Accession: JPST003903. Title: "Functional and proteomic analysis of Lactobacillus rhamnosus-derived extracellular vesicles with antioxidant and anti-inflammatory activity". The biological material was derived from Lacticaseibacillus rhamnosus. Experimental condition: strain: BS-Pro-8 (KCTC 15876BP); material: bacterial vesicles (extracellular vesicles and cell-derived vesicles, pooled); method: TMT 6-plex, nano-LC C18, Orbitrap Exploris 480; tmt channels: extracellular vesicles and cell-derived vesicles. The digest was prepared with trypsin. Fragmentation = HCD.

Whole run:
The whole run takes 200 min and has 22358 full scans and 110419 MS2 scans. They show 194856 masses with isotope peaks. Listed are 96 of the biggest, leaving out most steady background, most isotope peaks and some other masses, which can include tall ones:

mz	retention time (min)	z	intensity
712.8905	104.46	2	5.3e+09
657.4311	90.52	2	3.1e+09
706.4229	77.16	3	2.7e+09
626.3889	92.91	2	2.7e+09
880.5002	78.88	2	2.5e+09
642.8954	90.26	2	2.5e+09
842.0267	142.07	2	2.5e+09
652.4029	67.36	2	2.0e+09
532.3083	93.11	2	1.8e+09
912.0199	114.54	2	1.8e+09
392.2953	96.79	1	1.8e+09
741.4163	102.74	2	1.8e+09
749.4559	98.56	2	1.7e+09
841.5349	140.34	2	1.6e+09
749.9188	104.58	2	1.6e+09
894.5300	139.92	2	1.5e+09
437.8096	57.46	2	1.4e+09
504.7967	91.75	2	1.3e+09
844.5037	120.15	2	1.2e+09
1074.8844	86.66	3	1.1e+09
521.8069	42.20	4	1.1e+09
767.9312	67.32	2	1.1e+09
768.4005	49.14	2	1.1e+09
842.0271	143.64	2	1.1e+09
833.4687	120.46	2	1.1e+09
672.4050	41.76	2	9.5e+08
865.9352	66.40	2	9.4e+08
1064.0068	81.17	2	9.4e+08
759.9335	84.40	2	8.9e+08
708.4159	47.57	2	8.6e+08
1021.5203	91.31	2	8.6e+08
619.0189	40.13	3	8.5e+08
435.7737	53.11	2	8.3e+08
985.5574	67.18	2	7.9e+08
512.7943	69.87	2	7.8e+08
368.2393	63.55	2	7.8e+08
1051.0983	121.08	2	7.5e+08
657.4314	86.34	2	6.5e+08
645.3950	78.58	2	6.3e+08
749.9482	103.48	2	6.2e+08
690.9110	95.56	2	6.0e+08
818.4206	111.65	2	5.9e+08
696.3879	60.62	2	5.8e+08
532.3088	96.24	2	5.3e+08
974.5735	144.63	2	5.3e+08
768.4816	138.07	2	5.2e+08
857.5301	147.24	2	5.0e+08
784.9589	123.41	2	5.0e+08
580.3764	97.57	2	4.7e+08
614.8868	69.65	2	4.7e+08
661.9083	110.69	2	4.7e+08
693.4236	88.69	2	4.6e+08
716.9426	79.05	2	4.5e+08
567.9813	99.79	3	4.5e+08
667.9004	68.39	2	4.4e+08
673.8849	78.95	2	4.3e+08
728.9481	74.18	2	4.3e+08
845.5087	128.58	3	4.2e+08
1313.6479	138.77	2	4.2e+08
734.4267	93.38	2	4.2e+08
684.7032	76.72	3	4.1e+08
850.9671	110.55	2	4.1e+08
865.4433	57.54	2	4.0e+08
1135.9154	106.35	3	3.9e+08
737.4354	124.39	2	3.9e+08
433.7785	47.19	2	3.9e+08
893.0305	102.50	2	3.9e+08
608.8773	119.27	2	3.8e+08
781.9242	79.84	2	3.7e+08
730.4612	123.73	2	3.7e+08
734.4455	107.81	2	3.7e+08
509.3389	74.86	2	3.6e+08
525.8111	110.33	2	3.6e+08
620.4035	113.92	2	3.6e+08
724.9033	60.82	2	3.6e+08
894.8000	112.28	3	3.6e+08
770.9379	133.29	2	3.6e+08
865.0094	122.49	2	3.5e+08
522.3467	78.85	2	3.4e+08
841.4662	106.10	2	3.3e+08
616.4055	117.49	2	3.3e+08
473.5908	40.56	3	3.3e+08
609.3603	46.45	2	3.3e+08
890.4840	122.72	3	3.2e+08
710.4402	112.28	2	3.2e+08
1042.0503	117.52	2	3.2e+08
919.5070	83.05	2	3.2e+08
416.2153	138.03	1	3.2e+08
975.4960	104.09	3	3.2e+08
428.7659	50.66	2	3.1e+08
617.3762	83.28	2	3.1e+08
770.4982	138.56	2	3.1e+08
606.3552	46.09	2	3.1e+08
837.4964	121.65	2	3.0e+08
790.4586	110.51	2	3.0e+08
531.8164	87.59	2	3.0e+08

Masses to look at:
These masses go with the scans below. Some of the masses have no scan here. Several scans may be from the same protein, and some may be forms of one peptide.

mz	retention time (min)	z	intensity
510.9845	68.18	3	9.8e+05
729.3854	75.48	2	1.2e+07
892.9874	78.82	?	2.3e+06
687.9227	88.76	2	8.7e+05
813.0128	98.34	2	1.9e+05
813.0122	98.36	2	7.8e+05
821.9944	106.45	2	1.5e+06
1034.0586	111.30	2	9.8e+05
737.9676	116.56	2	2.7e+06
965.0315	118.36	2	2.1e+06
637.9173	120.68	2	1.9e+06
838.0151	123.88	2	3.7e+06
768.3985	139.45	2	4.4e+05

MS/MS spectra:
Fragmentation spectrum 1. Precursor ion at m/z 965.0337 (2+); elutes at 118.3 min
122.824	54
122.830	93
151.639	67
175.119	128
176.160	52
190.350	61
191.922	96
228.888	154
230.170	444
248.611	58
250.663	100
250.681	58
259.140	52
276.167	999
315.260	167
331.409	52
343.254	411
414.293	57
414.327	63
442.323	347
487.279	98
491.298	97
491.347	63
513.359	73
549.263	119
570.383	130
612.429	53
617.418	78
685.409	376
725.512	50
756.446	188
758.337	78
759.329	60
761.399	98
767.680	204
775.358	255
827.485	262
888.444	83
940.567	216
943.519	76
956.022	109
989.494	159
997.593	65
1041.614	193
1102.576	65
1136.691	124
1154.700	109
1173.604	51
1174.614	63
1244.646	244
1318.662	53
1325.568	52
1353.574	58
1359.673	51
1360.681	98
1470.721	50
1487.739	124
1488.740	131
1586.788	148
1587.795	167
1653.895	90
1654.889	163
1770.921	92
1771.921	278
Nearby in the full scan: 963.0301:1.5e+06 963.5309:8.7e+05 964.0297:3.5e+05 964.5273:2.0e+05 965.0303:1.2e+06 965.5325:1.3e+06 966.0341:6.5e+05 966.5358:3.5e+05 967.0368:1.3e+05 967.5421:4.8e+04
Peptide matches:
1) [+229.1629]-LVQDAALTLPETGDTR (prob. 0.99)
Protein: Ribosomal RNA small subunit methyltransferase G (rsmG, A0AAP8IZT0)
Peak annotations:
- 175.119: y1
- 230.170: intact tag
- 259.140: y2-NH3
- 276.167: y2
- 315.260: a1
- 343.254: b1
- 414.327: a2
- 442.323: b2
- 549.263: y5
- 570.383: b3
- 685.409: b4
- 756.446: b5
- 758.337: y7-NH3
- 775.358: y7
- 827.485: b6
- 888.444: y8
- 940.567: b7
- 956.022: prec-H2O²⁺
- 989.494: y9
- 1041.614: b8
- 1102.576: y10
- 1136.691: b9-H2O
- 1154.700: b9
- 1173.604: y11
- 1174.614: y11 isotope
- 1244.646: y12
- 1359.673: y13
- 1487.739: y14
- 1488.740: y14 isotope
- 1653.895: b14
- 1654.889: b14 isotope

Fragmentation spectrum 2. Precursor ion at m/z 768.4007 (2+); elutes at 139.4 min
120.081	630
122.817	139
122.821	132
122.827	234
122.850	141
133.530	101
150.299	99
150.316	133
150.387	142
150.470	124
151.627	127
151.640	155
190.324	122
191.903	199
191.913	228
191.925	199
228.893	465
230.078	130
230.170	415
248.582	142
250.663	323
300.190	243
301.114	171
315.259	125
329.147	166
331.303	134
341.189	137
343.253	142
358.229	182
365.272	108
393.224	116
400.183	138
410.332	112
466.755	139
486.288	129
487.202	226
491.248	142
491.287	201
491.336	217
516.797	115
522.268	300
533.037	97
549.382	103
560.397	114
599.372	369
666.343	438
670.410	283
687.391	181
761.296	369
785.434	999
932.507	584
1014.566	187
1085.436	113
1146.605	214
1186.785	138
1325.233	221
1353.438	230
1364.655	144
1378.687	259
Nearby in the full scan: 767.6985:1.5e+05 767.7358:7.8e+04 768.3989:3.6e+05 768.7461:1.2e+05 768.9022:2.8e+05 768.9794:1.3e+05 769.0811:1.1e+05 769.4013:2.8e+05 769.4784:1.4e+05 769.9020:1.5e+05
Peptide matches:
1) [+229.1629]-GQALADFVDNAVS (prob. 0.85)
Protein: asparaginase (BWR10_10775, A0A2A5L7V8)
Peak annotations:
- 120.081: imm(F)
- 230.170: intact tag
- 301.114: internal DNA
- 329.147: internal VDN
- 400.183: internal VDNA
- 486.288: b3
- 599.372: b4
- 670.410: b5
- 785.434: b6
- 932.507: b7
- 1146.605: b9

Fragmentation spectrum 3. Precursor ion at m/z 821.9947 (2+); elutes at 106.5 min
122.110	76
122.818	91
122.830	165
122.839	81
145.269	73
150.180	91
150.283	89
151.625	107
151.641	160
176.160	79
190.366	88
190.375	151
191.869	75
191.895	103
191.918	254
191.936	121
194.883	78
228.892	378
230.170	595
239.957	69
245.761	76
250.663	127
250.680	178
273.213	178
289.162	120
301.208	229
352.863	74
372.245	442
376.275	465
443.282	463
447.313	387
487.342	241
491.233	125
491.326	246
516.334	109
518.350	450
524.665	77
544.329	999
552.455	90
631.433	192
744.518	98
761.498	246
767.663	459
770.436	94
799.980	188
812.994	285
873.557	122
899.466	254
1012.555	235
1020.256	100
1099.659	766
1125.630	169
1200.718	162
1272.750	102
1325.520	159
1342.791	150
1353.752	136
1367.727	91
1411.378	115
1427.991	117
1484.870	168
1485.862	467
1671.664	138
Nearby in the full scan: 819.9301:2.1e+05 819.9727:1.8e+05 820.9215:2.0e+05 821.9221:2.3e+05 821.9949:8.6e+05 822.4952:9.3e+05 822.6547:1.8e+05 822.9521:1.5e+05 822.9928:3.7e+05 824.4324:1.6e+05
Peptide matches:
1) [+229.1629]-AAATPEELIAAK[+229.1629] (prob. 0.99)
Protein: Ribosomal RNA small subunit methyltransferase G (rsmG, A0AAP8IZT0)
Peak annotations:
- 230.170: intact tag
- 273.213: a1
- 301.208: b1
- 372.245: b2
- 376.275: y1
- 443.282: b3
- 447.313: y2
- 516.334: a4
- 518.350: y3
- 544.329: b4
- 631.433: y4
- 744.518: y5
- 770.436: b6
- 812.994: prec-H2O²⁺
- 873.557: y6
- 899.466: b7
- 1012.555: b8
- 1099.659: y8
- 1125.630: b9
- 1200.718: y9
- 1342.791: y11

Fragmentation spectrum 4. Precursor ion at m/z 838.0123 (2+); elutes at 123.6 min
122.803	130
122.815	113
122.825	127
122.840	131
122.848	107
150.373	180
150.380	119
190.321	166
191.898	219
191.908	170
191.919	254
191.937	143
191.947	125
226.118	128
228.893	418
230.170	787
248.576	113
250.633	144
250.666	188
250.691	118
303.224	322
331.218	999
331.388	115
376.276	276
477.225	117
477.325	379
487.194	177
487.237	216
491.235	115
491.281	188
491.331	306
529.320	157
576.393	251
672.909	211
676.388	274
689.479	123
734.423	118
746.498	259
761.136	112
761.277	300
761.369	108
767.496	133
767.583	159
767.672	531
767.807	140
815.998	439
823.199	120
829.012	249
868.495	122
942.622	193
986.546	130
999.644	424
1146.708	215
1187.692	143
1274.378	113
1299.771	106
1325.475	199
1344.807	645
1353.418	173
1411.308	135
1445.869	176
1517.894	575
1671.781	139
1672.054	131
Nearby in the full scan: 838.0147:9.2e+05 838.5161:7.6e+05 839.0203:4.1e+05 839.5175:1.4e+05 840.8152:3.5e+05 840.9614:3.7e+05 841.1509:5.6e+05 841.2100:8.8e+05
Peptide matches:
1) [+229.1629]-TPTFGPVGLVTK[+229.1629] (prob. 0.99)
Protein: asparaginase (BWR10_10775, A0A2A5L7V8)
Peak annotations:
- 230.170: intact tag
- 303.224: a1
- 331.218: b1
- 376.276: y1
- 477.325: y2
- 529.320: b3
- 576.393: y3
- 672.909: y11²⁺
- 676.388: b4
- 689.479: y4
- 746.498: y5
- 829.012: prec-H2O²⁺
- 942.622: y7
- 986.546: b8
- 999.644: y8
- 1146.708: y9
- 1344.807: y11

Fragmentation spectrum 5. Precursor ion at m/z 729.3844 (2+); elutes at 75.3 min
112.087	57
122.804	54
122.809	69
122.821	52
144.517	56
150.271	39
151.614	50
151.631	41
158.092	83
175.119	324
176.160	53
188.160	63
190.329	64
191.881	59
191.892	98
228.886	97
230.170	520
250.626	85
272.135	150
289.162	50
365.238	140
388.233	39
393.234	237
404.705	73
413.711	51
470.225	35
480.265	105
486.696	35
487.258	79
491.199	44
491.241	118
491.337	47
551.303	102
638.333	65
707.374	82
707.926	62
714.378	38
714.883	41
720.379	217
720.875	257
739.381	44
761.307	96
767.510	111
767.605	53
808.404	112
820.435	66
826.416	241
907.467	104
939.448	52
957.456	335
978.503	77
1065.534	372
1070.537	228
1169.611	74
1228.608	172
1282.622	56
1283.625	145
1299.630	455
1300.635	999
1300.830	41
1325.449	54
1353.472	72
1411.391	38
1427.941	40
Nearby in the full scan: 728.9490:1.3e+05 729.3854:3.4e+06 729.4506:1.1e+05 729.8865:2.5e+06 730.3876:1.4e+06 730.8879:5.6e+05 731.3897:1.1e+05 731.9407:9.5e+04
Peptide matches:
1) [+229.1629]-YSASTSMLVNR (prob. 0.99)
Protein: Capsular polysaccharide biosynthesis protein CpsC (wzd, Q58Z28)
Peak annotations:
- 112.087: imm(R-NH3)
- 158.092: y1-NH3
- 175.119: y1
- 230.170: intact tag
- 272.135: y2-NH3
- 289.162: y2
- 365.238: a1
- 388.233: y3
- 393.234: b1
- 480.265: b2
- 551.303: b3
- 638.333: b4
- 720.379: prec-H2O²⁺
- 720.875: prec-NH3²⁺
- 739.381: b5
- 808.404: b6-H2O
- 820.435: y7
- 826.416: b6
- 907.467: y8
- 939.448: b7-H2O
- 957.456: b7
- 978.503: y9
- 1065.534: y10
- 1070.537: b8
- 1169.611: b9

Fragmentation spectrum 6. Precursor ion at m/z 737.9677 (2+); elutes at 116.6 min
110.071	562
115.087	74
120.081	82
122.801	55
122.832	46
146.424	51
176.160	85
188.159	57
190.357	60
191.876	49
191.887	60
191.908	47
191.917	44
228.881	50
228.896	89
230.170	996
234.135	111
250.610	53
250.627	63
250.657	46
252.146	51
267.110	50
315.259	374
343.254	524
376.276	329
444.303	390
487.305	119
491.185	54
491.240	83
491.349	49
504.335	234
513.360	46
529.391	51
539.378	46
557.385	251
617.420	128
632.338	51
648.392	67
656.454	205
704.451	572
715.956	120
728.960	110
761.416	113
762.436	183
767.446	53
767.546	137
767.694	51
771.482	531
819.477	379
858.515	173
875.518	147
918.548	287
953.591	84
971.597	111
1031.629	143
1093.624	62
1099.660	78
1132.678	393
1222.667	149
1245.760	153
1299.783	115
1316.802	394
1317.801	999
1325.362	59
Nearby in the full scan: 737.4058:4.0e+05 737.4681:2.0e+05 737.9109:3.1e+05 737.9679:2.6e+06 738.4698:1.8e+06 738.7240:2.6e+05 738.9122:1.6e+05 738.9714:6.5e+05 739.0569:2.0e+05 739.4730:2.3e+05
Peptide matches:
1) [+229.1629]-ITIVDSLQK[+229.1629] (prob. 0.99)
Protein: Ribosomal RNA small subunit methyltransferase G (rsmG, A0AAP8IZT0)
Peak annotations:
- 230.170: intact tag
- 315.259: a1
- 343.254: b1
- 376.276: y1
- 444.303: b2
- 487.305: y2-NH3
- 504.335: y2
- 529.391: a3
- 539.378: b3-H2O
- 557.385: b3
- 617.420: y3
- 656.454: b4
- 704.451: y4
- 728.960: prec-H2O²⁺
- 771.482: b5
- 819.477: y5
- 858.515: b6
- 918.548: y6
- 953.591: b7-H2O
- 971.597: b7
- 1031.629: y7
- 1099.660: b8
- 1132.678: y8

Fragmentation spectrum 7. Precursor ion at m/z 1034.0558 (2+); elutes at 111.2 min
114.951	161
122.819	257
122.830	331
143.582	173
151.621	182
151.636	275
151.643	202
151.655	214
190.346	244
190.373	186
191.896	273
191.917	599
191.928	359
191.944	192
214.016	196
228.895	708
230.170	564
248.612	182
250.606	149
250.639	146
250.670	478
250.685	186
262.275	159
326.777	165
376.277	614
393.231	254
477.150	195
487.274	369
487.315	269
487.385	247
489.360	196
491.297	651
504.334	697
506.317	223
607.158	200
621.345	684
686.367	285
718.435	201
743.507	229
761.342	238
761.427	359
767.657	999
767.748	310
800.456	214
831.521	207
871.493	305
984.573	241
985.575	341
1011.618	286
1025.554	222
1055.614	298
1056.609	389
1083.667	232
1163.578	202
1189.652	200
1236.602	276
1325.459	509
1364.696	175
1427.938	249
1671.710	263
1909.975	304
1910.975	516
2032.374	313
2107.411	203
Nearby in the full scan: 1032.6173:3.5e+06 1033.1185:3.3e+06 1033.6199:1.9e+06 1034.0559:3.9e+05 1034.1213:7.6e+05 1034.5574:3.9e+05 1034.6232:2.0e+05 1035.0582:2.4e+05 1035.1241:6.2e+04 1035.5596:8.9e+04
Peptide matches:
1) [+229.1629]-YLDQETEQLVDQK[+229.1629] (prob. 0.99)
Protein: Methanol dehydrogenase beta-propeller domain-containing protein (E6L36_01610, A0A508YKD7)
Peak annotations:
- 230.170: intact tag
- 376.277: y1
- 393.231: b1
- 487.315: y2-NH3
- 504.334: y2
- 506.317: b2
- 621.345: b3
- 718.435: y4
- 831.521: y5
- 1025.554: prec-NH3²⁺
- 1189.652: y8
- 1236.602: b8

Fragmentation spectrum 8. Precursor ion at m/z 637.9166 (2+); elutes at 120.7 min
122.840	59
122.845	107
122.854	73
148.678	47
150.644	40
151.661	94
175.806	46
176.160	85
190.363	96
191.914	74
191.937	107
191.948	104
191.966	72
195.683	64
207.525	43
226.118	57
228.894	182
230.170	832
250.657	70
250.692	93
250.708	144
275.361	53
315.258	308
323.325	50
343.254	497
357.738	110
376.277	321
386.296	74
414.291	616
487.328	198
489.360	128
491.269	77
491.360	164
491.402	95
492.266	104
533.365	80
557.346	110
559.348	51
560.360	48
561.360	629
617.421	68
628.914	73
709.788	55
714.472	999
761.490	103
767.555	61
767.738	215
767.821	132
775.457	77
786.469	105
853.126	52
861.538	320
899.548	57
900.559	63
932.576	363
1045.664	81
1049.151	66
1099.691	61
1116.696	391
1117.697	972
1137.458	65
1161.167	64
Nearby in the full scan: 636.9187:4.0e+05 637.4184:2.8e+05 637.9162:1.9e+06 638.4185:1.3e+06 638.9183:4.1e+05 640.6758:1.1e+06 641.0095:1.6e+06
Peptide matches:
1) [+229.1629]-IAFPQLK[+229.1629] (prob. 0.99)
Protein: Ribosomal RNA small subunit methyltransferase G (rsmG, A0AAP8IZT0)
Peak annotations:
- 226.118: internal PQ
- 230.170: intact tag
- 315.258: a1
- 343.254: b1
- 357.738: y4²⁺
- 376.277: y1
- 386.296: a2
- 414.291: b2
- 489.360: y2
- 533.365: a3
- 561.360: b3
- 617.421: y3
- 628.914: prec-H2O²⁺
- 714.472: y4
- 786.469: b5
- 861.538: y5
- 899.548: b6
- 932.576: y6

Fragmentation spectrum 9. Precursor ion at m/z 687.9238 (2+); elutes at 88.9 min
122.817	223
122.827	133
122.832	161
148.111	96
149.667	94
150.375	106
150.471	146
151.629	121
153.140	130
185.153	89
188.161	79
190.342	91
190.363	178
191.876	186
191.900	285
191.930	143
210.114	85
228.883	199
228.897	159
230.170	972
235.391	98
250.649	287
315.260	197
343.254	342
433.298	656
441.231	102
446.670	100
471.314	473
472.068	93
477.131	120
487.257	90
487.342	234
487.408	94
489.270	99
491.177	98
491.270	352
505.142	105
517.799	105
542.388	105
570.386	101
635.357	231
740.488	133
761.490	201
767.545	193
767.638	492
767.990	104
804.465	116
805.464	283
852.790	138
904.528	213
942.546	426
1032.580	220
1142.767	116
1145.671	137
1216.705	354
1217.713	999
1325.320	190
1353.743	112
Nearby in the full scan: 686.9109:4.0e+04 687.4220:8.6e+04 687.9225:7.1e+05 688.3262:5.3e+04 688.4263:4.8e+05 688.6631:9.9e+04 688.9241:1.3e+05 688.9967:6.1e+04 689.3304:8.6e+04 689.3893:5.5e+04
Peptide matches:
1) [+229.1629]-LQVGLSDGK[+229.1629] (prob. 0.99)
Protein: asparaginase (BWR10_10775, A0A2A5L7V8)
Peak annotations:
- 230.170: intact tag
- 315.260: a1
- 343.254: b1
- 433.298: y2
- 471.314: b2
- 542.388: a3
- 570.386: b3
- 635.357: y4
- 740.488: b5
- 805.464: y6
- 904.528: y7
- 942.546: b7
- 1032.580: y8

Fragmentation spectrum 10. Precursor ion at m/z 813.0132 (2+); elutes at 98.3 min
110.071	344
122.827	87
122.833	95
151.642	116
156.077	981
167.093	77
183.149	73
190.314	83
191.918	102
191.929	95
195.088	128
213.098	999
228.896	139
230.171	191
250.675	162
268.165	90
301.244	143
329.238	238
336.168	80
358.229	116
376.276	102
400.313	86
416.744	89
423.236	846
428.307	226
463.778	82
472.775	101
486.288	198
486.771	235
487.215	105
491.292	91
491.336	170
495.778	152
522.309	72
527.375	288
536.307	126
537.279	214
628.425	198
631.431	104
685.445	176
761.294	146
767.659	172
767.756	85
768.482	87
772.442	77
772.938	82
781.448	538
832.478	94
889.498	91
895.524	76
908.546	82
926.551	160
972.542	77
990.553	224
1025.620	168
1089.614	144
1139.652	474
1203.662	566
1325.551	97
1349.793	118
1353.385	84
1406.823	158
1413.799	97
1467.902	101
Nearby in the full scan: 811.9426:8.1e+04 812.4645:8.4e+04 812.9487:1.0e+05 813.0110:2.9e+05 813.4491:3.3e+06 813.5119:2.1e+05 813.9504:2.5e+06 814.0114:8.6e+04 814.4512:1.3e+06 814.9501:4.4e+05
Peptide matches:
1) [+229.1629]-QQPQIAVAALK[+229.1629] (prob. 0.90)
Protein: Methanol dehydrogenase beta-propeller domain-containing protein (E6L36_01610, A0A508YKD7)
Peak annotations:
- 230.171: intact tag
- 358.229: b1
- 376.276: y1
- 486.288: b2
- 631.431: y4
- 895.524: b6

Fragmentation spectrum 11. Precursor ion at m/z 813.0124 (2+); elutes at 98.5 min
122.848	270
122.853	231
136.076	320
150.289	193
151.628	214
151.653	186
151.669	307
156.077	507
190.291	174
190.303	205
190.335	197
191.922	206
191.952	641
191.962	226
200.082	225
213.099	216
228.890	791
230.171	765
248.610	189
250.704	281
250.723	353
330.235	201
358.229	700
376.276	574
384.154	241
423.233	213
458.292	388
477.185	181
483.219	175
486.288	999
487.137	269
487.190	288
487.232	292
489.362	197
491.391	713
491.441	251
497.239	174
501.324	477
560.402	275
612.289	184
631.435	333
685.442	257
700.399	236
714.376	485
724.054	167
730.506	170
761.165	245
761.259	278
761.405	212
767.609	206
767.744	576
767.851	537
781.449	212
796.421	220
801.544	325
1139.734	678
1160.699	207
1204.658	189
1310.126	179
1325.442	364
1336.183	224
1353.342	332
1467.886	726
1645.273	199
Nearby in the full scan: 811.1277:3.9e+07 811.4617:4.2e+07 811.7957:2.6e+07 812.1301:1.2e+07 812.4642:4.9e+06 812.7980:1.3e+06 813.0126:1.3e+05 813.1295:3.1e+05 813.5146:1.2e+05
Same precursor as scan 10 and at about the same time. The peaks in common include scan 10's b1, b2, y1 and y4.
Peptide matches:
1) [+229.1629]-QQPQIAVAALK[+229.1629] (prob. 0.99)
Protein: Methanol dehydrogenase beta-propeller domain-containing protein (E6L36_01610, A0A508YKD7)
Peak annotations:
- 230.171: intact tag
- 330.235: a1
- 358.229: b1
- 376.276: y1
- 458.292: a2
- 486.288: b2
- 489.362: y2
- 560.402: y3
- 631.435: y4
- 730.506: y5
- 801.544: y6
- 1139.734: y9

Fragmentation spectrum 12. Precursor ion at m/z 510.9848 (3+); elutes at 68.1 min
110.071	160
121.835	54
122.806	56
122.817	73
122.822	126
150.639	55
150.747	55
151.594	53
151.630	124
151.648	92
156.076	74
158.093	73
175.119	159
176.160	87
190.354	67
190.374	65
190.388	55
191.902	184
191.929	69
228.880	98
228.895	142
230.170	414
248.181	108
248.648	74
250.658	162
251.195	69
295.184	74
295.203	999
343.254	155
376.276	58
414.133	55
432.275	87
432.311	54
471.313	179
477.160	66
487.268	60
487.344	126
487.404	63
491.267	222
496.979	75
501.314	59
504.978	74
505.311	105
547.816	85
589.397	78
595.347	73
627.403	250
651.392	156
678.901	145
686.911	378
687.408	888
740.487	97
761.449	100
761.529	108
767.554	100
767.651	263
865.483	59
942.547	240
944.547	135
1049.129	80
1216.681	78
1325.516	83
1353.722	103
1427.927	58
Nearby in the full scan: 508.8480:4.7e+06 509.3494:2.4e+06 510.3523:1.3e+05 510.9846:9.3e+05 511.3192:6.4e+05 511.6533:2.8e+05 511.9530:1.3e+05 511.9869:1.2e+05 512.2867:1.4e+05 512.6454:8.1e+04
Against scan 9, this peptide measures about 156.10 Da heavier. Recurring here: scan 9's b1, b2, b5 and b7. Shifted by that mass: that scan's y2 to 589.397 (y3 here).
Peptide matches:
1) [+229.1629]-LQVGLSDGK[+229.1629]R (prob. 0.75)
Protein: asparaginase (BWR10_10775, A0A2A5L7V8), if the peptide is right
Peak annotations:
- 158.093: y1-NH3
- 175.119: y1
- 230.170: intact tag
- 295.203: y3²⁺
- 343.254: b1
- 471.313: b2
- 504.978: prec-H2O³⁺
- 505.311: prec-NH3³⁺
- 589.397: y3
- 627.403: b4
- 740.487: b5
- 942.547: b7

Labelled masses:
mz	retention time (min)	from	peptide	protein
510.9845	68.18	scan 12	[+229.1629]-LQVGLSDGK[+229.1629]R (uncertain)	asparaginase (A0A2A5L7V8), if the peptide is right
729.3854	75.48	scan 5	[+229.1629]-YSASTSMLVNR	wzd
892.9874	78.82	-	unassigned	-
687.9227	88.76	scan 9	[+229.1629]-LQVGLSDGK[+229.1629]	asparaginase (A0A2A5L7V8)
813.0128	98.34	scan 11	[+229.1629]-QQPQIAVAALK[+229.1629]	Methanol dehydrogenase beta-propeller domain-containing protein (A0A508YKD7)
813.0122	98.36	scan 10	[+229.1629]-QQPQIAVAALK[+229.1629]	Methanol dehydrogenase beta-propeller domain-containing protein (A0A508YKD7)
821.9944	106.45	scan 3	[+229.1629]-AAATPEELIAAK[+229.1629]	rsmG
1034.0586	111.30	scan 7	[+229.1629]-YLDQETEQLVDQK[+229.1629]	Methanol dehydrogenase beta-propeller domain-containing protein (A0A508YKD7)
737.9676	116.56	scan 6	[+229.1629]-ITIVDSLQK[+229.1629]	rsmG
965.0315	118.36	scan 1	[+229.1629]-LVQDAALTLPETGDTR	rsmG
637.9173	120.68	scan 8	[+229.1629]-IAFPQLK[+229.1629]	rsmG
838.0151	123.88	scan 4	[+229.1629]-TPTFGPVGLVTK[+229.1629]	asparaginase (A0A2A5L7V8)
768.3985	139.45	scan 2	[+229.1629]-GQALADFVDNAVS	asparaginase (A0A2A5L7V8)

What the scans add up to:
- Scans 1, 3, 6 and 8: 4 peptides of Ribosomal RNA small subunit methyltransferase G (rsmG, A0AAP8IZT0). These scans cover residues 91-106, 177-188 and 198-213 of its 243 residues.
- Scans 2, 4 and 9: 3 peptides of asparaginase (BWR10_10775, A0A2A5L7V8). These scans cover residues 171-182, 302-310 and 312-324 of its 324 residues. Scan 12 may belong here too.
- Scans 7, 10 and 11: 2 peptides of Methanol dehydrogenase beta-propeller domain-containing protein (E6L36_01610, A0A508YKD7). These scans cover residues 46-58 and 67-77 of its 285 residues.